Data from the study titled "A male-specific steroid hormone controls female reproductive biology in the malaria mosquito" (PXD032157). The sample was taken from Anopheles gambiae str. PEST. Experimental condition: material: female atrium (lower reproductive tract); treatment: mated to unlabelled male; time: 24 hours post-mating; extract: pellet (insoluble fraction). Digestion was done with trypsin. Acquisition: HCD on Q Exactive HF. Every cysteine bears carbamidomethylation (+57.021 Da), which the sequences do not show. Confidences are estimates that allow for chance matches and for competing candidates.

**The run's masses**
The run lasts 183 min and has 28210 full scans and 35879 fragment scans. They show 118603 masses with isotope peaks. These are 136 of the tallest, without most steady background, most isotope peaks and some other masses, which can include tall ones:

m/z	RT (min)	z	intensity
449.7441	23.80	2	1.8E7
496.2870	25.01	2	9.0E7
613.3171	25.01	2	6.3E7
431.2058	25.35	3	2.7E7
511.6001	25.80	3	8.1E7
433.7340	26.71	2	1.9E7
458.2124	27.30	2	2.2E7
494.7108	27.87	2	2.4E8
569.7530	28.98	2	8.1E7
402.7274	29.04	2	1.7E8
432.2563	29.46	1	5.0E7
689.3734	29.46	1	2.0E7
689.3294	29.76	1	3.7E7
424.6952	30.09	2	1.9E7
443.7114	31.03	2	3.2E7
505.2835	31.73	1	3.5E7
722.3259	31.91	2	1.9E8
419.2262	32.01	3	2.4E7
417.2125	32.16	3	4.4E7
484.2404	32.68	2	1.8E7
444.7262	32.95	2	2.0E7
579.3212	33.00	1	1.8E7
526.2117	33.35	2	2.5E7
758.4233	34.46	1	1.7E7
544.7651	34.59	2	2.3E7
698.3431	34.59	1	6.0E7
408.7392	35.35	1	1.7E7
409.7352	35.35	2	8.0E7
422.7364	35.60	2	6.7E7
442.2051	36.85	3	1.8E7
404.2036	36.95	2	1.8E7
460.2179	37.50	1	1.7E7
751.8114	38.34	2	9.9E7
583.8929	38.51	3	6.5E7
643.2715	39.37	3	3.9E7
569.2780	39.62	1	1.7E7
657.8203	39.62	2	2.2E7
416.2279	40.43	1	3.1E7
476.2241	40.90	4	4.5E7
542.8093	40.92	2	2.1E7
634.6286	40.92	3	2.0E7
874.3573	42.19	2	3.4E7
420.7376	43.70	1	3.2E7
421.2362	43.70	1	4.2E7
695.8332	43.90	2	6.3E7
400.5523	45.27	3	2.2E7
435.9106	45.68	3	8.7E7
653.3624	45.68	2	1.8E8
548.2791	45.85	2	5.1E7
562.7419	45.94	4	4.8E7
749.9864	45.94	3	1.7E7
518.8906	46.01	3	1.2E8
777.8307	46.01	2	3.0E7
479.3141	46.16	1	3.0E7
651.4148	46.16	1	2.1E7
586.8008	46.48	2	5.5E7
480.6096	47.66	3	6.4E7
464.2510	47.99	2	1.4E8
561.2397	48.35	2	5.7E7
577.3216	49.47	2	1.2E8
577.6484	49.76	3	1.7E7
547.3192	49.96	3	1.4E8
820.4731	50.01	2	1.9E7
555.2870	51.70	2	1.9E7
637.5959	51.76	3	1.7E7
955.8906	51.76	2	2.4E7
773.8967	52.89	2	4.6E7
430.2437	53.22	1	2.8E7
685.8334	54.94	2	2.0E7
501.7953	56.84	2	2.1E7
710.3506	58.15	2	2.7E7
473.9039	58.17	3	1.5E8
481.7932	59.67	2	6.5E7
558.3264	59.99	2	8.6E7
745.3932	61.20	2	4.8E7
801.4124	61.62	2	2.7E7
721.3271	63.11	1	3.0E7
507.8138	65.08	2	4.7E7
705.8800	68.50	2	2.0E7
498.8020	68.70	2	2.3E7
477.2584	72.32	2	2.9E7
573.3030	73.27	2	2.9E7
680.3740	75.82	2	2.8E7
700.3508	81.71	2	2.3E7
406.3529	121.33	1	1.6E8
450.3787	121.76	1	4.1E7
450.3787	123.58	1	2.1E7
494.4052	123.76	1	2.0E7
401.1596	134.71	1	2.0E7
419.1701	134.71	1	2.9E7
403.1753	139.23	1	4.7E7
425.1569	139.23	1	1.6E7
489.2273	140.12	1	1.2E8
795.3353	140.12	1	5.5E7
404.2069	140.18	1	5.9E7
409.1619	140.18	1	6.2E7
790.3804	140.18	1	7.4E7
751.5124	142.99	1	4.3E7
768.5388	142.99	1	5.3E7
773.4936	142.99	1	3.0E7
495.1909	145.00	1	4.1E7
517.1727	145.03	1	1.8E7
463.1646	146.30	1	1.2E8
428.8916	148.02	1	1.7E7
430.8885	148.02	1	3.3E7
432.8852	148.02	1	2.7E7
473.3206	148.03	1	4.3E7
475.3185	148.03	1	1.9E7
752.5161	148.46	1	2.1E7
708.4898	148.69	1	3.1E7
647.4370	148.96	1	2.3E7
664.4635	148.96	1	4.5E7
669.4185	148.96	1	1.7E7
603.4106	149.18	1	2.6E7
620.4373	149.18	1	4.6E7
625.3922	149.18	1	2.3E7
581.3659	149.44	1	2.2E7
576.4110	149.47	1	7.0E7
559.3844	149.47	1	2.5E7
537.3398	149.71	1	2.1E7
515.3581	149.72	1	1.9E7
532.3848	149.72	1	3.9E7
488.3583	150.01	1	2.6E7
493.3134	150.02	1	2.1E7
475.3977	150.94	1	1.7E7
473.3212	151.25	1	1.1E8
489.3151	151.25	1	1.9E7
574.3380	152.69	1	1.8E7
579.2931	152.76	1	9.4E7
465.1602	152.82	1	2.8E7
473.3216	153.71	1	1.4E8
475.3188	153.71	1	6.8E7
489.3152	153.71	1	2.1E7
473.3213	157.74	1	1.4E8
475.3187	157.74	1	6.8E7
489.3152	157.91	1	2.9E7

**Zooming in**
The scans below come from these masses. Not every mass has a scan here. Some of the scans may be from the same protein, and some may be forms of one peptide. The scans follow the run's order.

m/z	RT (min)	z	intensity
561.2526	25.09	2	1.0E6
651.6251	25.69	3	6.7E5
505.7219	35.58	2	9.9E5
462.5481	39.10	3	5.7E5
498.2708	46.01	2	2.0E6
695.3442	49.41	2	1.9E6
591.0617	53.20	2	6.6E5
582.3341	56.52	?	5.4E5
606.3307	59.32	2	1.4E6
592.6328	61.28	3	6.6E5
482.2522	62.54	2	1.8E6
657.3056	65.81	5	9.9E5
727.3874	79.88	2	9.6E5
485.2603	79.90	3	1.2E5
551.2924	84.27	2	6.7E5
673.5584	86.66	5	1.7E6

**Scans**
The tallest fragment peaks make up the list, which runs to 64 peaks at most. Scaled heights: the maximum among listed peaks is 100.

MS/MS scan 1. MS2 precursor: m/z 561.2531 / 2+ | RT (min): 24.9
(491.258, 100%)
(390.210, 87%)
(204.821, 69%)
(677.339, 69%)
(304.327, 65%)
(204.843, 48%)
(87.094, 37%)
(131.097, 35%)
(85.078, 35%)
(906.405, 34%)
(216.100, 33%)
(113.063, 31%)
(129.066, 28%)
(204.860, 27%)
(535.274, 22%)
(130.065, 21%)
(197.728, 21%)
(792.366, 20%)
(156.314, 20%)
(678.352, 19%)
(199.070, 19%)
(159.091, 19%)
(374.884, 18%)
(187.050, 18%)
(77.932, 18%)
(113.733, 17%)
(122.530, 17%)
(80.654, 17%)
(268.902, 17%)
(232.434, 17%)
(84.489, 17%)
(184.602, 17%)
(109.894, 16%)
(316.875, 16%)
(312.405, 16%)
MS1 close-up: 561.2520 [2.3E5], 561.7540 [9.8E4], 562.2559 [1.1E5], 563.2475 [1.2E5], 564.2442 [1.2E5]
Peak assignments:
| m/z | ion |
|---|---|
| 390.21 | y4 |
| 491.26 | y5 |
| 677.34 | y6 |
| 792.37 | y7 |
| 906.41 | y8 |
| 216.10 | b2 |
| 199.07 | b2-NH3 |
| 159.09 | Imm-W |
Top candidate: TNNDWTGASR
Match probability: 99%

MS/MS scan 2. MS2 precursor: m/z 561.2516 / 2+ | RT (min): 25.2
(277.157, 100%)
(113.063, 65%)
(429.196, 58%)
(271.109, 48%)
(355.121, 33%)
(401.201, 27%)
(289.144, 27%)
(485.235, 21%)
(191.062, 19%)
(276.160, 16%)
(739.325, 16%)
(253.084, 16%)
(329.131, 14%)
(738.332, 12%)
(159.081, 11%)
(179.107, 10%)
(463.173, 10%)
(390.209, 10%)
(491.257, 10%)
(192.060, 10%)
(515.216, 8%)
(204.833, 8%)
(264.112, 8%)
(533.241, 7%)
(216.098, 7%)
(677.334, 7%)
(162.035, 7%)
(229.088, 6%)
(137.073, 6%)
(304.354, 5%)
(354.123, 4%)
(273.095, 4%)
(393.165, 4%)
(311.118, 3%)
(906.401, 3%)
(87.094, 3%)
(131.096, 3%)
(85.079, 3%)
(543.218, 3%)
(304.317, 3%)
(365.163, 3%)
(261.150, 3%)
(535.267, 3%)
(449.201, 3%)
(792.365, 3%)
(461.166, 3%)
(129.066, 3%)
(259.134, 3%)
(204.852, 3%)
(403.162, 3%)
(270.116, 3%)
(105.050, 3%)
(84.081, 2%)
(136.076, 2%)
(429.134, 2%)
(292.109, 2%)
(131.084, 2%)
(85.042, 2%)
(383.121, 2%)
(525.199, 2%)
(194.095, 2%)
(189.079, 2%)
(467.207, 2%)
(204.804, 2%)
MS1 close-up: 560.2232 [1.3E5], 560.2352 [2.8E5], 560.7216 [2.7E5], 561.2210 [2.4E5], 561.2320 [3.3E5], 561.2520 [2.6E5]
Same precursor as scan 1 and at about the same time. Shared peaks include that scan's b2, y4, y5, y6, y7 and y8.
Peak assignments:
| m/z | ion |
|---|---|
| 390.21 | y4 |
| 491.26 | y5 |
| 677.33 | y6 |
| 792.37 | y7 |
| 906.40 | y8 |
| 216.10 | b2 |
Top candidate: TNNDWTGASR
Match probability: 90%

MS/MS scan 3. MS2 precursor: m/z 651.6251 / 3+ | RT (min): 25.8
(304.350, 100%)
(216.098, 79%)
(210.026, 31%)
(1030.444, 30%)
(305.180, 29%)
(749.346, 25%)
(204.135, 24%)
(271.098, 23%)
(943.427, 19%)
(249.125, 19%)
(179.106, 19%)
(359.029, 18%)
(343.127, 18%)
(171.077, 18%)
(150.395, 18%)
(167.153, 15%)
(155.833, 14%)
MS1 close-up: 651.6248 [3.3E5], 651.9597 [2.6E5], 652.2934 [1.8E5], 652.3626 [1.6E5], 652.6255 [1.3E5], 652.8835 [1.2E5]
Peak assignments:
| m/z | ion |
|---|---|
| 204.14 | y2 |
| 305.18 | y3 |
| 749.35 | y7 |
| 943.43 | y9 |
| 1030.44 | y10 |
| 216.10 | b2 |
| 343.13 | b4-NH3 |
Top candidate: TNSGVEFSTSGHSNQDTGK
Match probability: 90%

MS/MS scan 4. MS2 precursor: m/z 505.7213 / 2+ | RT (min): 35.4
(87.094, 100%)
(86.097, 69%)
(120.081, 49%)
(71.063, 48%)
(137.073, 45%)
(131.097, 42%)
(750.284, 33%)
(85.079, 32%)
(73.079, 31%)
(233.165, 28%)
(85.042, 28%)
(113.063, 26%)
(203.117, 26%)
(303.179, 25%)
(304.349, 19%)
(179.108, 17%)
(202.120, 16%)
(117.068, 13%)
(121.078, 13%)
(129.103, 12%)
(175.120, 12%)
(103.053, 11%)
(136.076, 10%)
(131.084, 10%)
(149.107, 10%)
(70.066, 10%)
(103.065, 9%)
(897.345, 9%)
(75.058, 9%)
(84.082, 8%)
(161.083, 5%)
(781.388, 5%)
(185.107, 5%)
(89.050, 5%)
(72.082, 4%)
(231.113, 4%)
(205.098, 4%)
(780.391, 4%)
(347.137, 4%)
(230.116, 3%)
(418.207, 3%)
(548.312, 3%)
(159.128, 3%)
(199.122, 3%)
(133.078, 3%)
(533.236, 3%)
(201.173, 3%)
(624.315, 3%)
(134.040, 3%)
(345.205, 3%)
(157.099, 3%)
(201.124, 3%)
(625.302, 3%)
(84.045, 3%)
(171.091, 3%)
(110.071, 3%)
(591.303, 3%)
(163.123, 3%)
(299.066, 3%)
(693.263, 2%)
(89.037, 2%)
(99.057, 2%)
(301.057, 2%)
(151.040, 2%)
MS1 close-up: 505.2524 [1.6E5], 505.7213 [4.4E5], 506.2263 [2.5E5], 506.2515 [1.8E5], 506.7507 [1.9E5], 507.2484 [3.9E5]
Peak assignments:
| m/z | ion |
|---|---|
| 175.12 | y1 |
| 303.18 | y2 |
| 418.21 | y3 |
| 533.24 | y4 |
| 693.26 | y5 |
| 347.14 | y5^2+ |
| 750.28 | y6 |
| 897.35 | y7 |
| 233.17 | a2 |
| 84.05 | Imm-Q-NH3 |
| 86.10 | Imm-L/I |
| 120.08 | Imm-F |
Top candidate: LFGCDDQR
Match probability: 99%

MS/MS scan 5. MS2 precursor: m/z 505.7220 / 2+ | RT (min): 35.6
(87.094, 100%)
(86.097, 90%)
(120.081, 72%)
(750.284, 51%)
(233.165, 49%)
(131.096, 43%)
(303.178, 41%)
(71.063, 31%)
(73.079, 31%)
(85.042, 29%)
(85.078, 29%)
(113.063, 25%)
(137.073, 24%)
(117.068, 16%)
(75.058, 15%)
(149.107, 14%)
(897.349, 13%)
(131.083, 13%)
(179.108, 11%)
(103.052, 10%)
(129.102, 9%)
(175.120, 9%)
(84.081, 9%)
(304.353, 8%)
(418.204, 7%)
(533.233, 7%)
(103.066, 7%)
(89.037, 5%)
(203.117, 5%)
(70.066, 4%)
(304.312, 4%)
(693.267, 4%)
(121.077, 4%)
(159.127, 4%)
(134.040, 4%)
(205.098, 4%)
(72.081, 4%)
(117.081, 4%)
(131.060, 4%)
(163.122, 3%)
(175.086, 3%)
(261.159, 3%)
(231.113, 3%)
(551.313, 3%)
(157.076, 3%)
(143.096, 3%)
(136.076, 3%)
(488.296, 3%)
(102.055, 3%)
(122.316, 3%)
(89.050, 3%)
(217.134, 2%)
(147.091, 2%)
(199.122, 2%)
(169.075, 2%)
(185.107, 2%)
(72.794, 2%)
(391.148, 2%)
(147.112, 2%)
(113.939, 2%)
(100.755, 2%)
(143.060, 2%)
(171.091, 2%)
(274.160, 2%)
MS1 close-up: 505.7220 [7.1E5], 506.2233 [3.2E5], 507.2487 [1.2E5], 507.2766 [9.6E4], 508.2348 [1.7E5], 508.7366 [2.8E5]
The same precursor as scan 4 and at about the same time. Recurring here: that scan's y1, y2, y3, y4, y5, y6 and y7.
Peak assignments:
| m/z | ion |
|---|---|
| 175.12 | y1 |
| 303.18 | y2 |
| 418.20 | y3 |
| 533.23 | y4 |
| 693.27 | y5 |
| 750.28 | y6 |
| 897.35 | y7 |
| 261.16 | b2 |
| 233.17 | a2 |
| 86.10 | Imm-L/I |
| 120.08 | Imm-F |
Top candidate: LFGCDDQR
Match probability: 99%

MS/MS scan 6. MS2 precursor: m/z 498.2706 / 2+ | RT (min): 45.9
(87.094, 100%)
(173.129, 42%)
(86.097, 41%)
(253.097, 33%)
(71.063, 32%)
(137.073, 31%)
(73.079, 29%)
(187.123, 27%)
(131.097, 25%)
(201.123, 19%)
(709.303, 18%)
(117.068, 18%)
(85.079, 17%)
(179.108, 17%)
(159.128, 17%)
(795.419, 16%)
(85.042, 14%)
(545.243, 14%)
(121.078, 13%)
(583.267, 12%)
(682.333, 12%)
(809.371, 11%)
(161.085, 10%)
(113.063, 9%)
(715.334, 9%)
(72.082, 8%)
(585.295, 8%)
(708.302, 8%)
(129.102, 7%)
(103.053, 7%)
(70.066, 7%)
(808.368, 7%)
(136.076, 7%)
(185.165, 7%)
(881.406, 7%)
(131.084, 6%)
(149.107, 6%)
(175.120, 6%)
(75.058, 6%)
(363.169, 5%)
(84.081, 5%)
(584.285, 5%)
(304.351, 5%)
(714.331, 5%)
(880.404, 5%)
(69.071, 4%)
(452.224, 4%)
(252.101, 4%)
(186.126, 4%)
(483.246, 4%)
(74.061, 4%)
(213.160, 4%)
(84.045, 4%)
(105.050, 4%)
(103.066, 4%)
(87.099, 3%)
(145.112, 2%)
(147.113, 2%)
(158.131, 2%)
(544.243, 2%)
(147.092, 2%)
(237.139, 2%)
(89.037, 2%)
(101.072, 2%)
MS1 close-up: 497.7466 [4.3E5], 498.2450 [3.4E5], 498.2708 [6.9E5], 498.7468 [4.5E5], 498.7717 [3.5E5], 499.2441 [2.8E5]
Peak assignments:
| m/z | ion |
|---|---|
| 175.12 | y1 |
| 452.22 | y3 |
| 583.27 | y4 |
| 682.33 | y5 |
| 795.42 | y6 |
| 201.12 | b2 |
| 74.06 | a1 |
| 173.13 | a2 |
| 72.08 | Imm-V |
| 86.10 | Imm-L/I |
| 136.08 | Imm-Y |
| 87.10 | Imm-L/I 13C |
Top candidate: TVLVMYNR
Match probability: 98%

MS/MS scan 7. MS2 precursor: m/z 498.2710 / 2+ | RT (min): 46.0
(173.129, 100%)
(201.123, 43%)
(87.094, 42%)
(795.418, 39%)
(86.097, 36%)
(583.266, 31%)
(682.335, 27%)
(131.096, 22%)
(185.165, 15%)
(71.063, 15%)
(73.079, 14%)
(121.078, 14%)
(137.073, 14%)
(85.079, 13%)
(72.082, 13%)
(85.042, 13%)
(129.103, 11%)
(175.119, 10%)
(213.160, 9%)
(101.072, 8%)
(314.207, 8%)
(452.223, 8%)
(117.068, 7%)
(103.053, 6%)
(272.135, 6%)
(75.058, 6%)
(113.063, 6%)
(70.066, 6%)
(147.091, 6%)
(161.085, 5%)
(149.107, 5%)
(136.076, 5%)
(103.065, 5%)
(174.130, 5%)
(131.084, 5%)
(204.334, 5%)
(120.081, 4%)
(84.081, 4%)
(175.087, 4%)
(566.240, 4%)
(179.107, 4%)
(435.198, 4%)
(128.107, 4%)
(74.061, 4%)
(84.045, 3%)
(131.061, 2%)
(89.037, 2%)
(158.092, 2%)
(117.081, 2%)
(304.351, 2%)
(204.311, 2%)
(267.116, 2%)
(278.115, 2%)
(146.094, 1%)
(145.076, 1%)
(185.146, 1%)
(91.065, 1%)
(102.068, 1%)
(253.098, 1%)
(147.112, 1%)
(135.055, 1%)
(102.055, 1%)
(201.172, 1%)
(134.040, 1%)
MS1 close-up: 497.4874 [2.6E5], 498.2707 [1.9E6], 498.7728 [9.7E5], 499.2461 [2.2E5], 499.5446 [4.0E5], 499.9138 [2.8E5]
The same precursor as scan 6 and at about the same time. Shared peaks include that scan's b2, y1, y3, y4, y5 and y6.
Peak assignments:
| m/z | ion |
|---|---|
| 175.12 | y1 |
| 452.22 | y3 |
| 583.27 | y4 |
| 682.34 | y5 |
| 795.42 | y6 |
| 201.12 | b2 |
| 314.21 | b3 |
| 158.09 | y1-NH3 |
| 272.14 | y2-NH3 |
| 435.20 | y3-NH3 |
| 566.24 | y4-NH3 |
| 74.06 | a1 |
| 173.13 | a2 |
| 185.17 | internal VL-CO |
| 213.16 | internal VL |
| 278.12 | internal YN |
| 72.08 | Imm-V |
| 86.10 | Imm-L/I |
| 136.08 | Imm-Y |
Top candidate: TVLVMYNR
Match probability: 99%

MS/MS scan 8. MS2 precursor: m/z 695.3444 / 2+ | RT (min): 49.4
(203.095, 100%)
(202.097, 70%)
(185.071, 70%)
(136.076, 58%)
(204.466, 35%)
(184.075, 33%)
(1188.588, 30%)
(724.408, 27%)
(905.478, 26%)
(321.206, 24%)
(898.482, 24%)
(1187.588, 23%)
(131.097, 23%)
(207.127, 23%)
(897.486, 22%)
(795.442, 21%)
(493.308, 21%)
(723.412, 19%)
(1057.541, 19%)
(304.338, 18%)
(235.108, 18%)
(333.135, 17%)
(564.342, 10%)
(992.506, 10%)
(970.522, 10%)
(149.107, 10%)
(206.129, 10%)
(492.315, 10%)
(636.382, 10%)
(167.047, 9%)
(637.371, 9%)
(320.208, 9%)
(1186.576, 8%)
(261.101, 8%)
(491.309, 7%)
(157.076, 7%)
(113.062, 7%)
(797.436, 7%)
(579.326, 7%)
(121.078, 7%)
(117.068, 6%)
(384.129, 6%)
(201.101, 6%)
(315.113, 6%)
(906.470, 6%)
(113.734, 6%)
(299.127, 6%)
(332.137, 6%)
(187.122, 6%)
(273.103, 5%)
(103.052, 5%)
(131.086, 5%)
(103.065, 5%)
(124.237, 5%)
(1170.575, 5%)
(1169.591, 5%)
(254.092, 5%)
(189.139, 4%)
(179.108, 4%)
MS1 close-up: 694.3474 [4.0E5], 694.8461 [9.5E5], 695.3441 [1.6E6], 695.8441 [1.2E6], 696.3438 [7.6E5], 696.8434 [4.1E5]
Peak assignments:
| m/z | ion |
|---|---|
| 579.33 | y5 |
| 905.48 | y8 |
| 992.51 | y9 |
| 235.11 | b2 |
| 136.08 | Imm-Y |
Top candidate: AYYSPTQGIAYR
Match probability: 70%

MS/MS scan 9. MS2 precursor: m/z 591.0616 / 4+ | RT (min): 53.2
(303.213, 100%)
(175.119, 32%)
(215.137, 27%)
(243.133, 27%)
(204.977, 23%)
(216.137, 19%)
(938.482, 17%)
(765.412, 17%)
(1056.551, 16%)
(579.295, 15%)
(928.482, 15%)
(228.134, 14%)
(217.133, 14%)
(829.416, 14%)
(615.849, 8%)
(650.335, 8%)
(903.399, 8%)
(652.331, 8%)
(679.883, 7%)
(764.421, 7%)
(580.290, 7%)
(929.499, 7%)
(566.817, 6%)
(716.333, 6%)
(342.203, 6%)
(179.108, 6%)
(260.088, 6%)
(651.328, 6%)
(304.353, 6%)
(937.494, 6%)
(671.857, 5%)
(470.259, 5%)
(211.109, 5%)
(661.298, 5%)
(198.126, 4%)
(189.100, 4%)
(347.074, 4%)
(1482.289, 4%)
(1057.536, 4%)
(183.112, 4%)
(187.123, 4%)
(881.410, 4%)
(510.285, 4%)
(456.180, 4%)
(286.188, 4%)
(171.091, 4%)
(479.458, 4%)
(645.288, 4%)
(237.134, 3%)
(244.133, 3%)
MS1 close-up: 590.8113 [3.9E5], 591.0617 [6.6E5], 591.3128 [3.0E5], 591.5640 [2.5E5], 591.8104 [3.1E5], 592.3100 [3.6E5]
Peak assignments:
| m/z | ion |
|---|---|
| 175.12 | y1 |
| 303.21 | y2 |
| 615.85 | y10^2+ |
| 679.88 | y11^2+ |
| 243.13 | b2 |
| 342.20 | b3 |
| 470.26 | b4 |
| 903.40 | b9 |
| 286.19 | y2-NH3 |
| 929.50 | y7-H2O |
| 215.14 | a2 |
| 228.13 | internal VQ |
| 260.09 | internal SGD |
Top candidate: LEVQSSSGDVQVIAFERPDKR as its M+1 isotope
Match probability: 90%

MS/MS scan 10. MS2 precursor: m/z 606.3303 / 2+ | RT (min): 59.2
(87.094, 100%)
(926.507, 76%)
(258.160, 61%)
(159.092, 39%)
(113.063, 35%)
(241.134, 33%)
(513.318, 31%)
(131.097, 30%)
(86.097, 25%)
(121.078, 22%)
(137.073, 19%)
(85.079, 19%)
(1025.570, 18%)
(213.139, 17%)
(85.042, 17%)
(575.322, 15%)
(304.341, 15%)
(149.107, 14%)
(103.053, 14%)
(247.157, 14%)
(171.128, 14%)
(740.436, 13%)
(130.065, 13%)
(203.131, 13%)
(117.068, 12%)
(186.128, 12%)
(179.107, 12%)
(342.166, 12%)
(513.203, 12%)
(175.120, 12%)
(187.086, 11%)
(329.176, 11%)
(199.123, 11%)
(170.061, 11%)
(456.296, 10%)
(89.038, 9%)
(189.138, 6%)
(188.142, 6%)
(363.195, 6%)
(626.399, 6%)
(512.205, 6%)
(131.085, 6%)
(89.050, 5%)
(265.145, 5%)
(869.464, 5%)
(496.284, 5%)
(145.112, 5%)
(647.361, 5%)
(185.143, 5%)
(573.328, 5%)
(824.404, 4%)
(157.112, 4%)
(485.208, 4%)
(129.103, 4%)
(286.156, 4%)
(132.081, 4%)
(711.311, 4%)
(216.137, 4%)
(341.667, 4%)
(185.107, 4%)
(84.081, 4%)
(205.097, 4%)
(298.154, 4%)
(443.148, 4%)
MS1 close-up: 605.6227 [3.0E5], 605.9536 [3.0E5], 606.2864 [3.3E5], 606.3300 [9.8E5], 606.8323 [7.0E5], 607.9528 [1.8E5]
Peak assignments:
| m/z | ion |
|---|---|
| 175.12 | y1 |
| 456.30 | y4 |
| 513.32 | y5 |
| 626.40 | y6 |
| 740.44 | y7 |
| 926.51 | y9 |
| 1025.57 | y10 |
| 286.16 | b2 |
| 496.28 | y5-NH3 |
| 258.16 | a2 |
| 86.10 | Imm-L/I |
| 159.09 | Imm-W |
Top candidate: WVGENLGPALR
Match probability: 99%

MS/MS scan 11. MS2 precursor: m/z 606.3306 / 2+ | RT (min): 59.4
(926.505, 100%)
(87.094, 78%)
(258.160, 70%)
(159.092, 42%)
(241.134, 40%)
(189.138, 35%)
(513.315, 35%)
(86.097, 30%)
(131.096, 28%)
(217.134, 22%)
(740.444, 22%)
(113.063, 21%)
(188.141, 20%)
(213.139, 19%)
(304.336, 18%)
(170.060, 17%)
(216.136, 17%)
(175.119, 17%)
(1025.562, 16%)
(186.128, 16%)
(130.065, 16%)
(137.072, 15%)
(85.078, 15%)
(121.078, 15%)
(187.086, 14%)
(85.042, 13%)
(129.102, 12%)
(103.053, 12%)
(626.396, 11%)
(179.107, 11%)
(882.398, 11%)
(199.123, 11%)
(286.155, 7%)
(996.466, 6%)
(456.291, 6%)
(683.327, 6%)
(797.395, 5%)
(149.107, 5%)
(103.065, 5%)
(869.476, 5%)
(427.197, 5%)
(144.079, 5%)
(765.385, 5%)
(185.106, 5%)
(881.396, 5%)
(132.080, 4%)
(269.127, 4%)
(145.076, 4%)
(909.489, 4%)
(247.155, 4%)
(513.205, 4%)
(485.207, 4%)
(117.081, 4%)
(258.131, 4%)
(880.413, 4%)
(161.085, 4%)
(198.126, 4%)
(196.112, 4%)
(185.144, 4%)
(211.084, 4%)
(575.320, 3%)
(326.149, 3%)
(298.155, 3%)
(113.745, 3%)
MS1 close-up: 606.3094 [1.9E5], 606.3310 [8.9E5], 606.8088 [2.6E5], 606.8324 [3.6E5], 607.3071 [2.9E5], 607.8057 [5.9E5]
The same precursor as scan 10 and at about the same time. Shared peaks include scan 10's b2, y1, y4, y5, y6, y7, y9 and y10.
Peak assignments:
| m/z | ion |
|---|---|
| 175.12 | y1 |
| 456.29 | y4 |
| 513.32 | y5 |
| 626.40 | y6 |
| 740.44 | y7 |
| 869.48 | y8 |
| 926.51 | y9 |
| 1025.56 | y10 |
| 286.16 | b2 |
| 909.49 | y9-NH3 |
| 258.16 | a2 |
| 86.10 | Imm-L/I |
| 159.09 | Imm-W |
Top candidate: WVGENLGPALR
Match probability: 99%

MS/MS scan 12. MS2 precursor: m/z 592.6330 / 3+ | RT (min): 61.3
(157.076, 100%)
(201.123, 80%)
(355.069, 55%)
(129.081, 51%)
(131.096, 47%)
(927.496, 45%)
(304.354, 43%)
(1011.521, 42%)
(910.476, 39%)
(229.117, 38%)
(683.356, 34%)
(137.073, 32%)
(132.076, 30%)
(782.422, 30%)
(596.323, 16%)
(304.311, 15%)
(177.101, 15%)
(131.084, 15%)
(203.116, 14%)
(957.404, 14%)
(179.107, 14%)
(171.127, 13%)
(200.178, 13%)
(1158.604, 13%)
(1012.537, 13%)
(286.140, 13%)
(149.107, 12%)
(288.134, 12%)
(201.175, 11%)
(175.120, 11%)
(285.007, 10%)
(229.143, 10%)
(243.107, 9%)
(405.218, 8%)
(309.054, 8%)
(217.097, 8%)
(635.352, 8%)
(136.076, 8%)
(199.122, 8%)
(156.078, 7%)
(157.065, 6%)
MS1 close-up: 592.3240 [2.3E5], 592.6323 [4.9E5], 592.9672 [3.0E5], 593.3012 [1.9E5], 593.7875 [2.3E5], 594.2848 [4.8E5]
Peak assignments:
| m/z | ion |
|---|---|
| 175.12 | y1 |
| 596.32 | y5 |
| 683.36 | y6 |
| 782.42 | y7 |
| 910.48 | y9 |
| 1011.52 | y10 |
| 1158.60 | y11 |
| 229.12 | b2 |
| 286.14 | b3 |
| 201.12 | a2 |
Top candidate: VEGFGGAFTGAVSHNLGR
Match probability: 99%

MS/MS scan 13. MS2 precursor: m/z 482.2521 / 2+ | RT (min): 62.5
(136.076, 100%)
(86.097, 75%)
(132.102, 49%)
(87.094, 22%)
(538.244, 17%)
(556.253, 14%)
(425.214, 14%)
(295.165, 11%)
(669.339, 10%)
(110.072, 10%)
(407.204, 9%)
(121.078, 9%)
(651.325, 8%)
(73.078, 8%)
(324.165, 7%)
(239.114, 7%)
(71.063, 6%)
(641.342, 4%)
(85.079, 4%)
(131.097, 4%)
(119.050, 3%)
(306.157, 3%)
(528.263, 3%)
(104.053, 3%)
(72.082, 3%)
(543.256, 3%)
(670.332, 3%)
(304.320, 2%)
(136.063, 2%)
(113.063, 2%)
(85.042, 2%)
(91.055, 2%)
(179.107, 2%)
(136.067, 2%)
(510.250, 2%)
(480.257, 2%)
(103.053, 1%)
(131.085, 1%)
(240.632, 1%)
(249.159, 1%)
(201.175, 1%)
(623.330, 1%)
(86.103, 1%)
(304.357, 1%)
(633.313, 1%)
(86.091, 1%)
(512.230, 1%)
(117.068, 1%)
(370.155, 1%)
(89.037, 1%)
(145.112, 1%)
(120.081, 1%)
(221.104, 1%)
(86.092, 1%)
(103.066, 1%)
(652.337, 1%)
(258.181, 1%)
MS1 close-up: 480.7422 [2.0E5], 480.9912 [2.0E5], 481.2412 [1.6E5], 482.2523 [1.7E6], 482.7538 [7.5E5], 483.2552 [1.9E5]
Peak assignments:
| m/z | ion |
|---|---|
| 132.10 | y1 |
| 295.17 | y2 |
| 324.17 | b3 |
| 425.21 | b4 |
| 556.25 | b5 |
| 669.34 | b6 |
| 306.16 | b3-H2O |
| 407.20 | b4-H2O |
| 538.24 | b5-H2O |
| 651.33 | b6-H2O |
| 528.26 | a5 |
| 641.34 | a6 |
| 221.10 | internal HT-H2O |
| 239.11 | internal HT |
| 370.16 | internal HTM |
| 72.08 | Imm-V |
| 86.10 | Imm-L/I |
| 104.05 | Imm-M |
| 110.07 | Imm-H |
| 136.08 | Imm-Y |
Top candidate: SVHTMLYL
Match probability: 98%

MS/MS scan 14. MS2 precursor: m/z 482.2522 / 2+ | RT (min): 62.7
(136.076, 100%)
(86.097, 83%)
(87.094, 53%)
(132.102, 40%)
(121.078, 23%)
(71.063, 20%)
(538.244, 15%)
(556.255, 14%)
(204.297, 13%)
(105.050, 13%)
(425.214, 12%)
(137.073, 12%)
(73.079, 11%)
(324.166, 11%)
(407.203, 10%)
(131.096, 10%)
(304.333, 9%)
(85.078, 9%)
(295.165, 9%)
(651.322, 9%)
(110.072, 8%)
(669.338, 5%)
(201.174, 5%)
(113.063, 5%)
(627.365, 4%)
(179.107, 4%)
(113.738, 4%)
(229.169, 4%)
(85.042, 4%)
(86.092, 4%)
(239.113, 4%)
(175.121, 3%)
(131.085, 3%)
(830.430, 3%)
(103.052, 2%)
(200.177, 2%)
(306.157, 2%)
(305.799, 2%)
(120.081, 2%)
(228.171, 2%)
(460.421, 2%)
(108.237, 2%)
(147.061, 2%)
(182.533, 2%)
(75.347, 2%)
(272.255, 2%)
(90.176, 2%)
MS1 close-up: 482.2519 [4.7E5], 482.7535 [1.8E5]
The same precursor as scan 13 and at about the same time. The peaks in common include that scan's b3, b4, b5, b6, y1 and y2.
Peak assignments:
| m/z | ion |
|---|---|
| 132.10 | y1 |
| 295.17 | y2 |
| 324.17 | b3 |
| 425.21 | b4 |
| 556.26 | b5 |
| 669.34 | b6 |
| 306.16 | b3-H2O |
| 407.20 | b4-H2O |
| 538.24 | b5-H2O |
| 651.32 | b6-H2O |
| 239.11 | internal HT |
| 86.10 | Imm-L/I |
| 110.07 | Imm-H |
| 136.08 | Imm-Y |
Top candidate: SVHTMLYL
Match probability: 98%

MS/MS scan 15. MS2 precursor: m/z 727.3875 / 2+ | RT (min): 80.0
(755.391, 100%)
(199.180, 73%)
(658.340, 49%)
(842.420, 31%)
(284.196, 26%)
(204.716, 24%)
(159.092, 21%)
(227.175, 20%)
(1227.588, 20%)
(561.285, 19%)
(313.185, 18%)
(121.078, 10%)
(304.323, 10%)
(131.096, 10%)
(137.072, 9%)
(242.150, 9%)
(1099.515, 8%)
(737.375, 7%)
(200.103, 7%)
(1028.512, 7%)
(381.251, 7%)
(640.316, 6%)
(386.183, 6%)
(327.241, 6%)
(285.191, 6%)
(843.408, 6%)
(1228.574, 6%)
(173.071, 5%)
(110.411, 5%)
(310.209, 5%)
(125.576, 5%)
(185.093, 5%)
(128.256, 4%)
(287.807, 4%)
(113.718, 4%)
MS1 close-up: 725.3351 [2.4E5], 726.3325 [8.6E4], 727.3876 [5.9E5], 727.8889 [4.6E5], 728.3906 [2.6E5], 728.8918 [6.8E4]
Peak assignments:
| m/z | ion |
|---|---|
| 561.29 | y4 |
| 658.34 | y5 |
| 755.39 | y6 |
| 842.42 | y7 |
| 1028.51 | y8 |
| 1227.59 | y11 |
| 227.18 | b2 |
| 284.20 | b3 |
| 199.18 | a2 |
| 185.09 | internal SP |
| 200.10 | internal GAA |
| 242.15 | internal IGA |
| 313.19 | internal IGAA |
| 386.18 | internal GAAW |
| 159.09 | Imm-W |
Top candidate: LIGAAWSPPPWMK
Match probability: 99%

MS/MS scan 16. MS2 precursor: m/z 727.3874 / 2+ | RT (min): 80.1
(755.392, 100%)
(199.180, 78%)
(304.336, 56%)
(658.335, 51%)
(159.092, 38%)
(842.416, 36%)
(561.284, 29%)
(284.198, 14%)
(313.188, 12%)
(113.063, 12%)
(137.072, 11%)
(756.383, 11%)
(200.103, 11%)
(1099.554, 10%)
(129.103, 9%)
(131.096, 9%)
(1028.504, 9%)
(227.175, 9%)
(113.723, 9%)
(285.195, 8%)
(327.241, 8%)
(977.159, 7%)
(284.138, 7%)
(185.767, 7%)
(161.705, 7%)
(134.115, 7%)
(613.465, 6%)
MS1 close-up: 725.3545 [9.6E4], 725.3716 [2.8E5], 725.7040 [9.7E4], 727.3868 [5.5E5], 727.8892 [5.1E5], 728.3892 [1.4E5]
Same precursor as scan 15 and at about the same time. Shared peaks include scan 15's b2, b3, y4, y5, y6, y7 and y8.
Peak assignments:
| m/z | ion |
|---|---|
| 561.28 | y4 |
| 658.34 | y5 |
| 755.39 | y6 |
| 842.42 | y7 |
| 1028.50 | y8 |
| 1099.55 | y9 |
| 227.18 | b2 |
| 284.20 | b3 |
| 129.10 | y1-H2O |
| 199.18 | a2 |
| 200.10 | internal GAA |
| 284.14 | internal PW |
| 313.19 | internal IGAA |
| 159.09 | Imm-W |
Top candidate: LIGAAWSPPPWMK
Match probability: 99%

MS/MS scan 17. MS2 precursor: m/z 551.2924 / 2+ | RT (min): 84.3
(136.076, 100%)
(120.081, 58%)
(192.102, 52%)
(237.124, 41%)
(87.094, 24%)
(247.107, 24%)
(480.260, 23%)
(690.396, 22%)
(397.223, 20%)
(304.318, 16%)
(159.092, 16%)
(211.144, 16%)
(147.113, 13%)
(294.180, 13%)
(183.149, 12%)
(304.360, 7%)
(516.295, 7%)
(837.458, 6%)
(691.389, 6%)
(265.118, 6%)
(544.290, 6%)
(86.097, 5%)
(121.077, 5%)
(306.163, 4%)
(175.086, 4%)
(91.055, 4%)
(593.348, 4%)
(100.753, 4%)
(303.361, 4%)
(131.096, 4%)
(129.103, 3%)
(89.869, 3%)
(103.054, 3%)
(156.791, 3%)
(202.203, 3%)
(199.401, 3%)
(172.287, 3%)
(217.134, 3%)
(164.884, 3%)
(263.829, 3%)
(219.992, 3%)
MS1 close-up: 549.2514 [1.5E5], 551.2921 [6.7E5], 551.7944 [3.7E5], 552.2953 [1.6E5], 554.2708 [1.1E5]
Peak assignments:
| m/z | ion |
|---|---|
| 147.11 | y1 |
| 294.18 | y2 |
| 480.26 | y3 |
| 593.35 | y4 |
| 690.40 | y5 |
| 837.46 | y6 |
| 265.12 | b2 |
| 129.10 | y1-H2O |
| 247.11 | b2-H2O |
| 237.12 | a2 |
| 183.15 | internal PL-CO |
| 211.14 | internal PL |
| 397.22 | internal PLW |
| 544.29 | internal FPLW |
| 86.10 | Imm-L/I |
| 120.08 | Imm-F |
| 136.08 | Imm-Y |
| 159.09 | Imm-W |
Top candidate: YTFPLWFK
Match probability: 99%

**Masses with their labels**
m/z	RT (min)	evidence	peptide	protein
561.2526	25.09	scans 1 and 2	TNNDWTGASR	Glucosylceramidase (Q7PXX9)
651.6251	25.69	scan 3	TNSGVEFSTSGHSNQDTGK	VDAC
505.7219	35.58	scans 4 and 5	LFGCDDQR	Glucosylceramidase (Q7PXX9)
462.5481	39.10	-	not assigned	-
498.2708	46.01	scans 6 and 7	TVLVMYNR	Glucosylceramidase (Q7PXX9)
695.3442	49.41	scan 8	AYYSPTQGIAYR (uncertain)	Glucosylceramidase (Q7PXX9), if the peptide is right
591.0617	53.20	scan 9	LEVQSSSGDVQVIAFERPDKR as its M+1 isotope	Glucosylceramidase (Q7PXX9)
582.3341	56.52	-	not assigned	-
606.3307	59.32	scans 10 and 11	WVGENLGPALR	Glucosylceramidase (Q7PXX9)
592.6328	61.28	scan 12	VEGFGGAFTGAVSHNLGR	Glucosylceramidase (Q7PXX9)
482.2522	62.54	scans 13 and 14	SVHTMLYL	Glucosylceramidase (Q7PXX9)
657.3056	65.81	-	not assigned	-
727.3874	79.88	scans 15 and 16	LIGAAWSPPPWMK	Glucosylceramidase (Q7PXX9)
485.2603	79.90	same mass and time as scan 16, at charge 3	LIGAAWSPPPWMK	Glucosylceramidase (Q7PXX9)
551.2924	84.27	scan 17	YTFPLWFK	Glucosylceramidase (Q7PXX9)
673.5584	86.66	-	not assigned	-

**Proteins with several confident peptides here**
- Scans 1, 2, 4, 5, 6, 7, 9, 10, 11, 12, 13, 14, 15, 16 and 17: 9 peptides of Glucosylceramidase (1281524, Q7PXX9). These scans cover residues 118-135, 217-239, 300-310, 319-334, 477-505 and 530-537 of its 537 residues. Scan 8 may belong here too.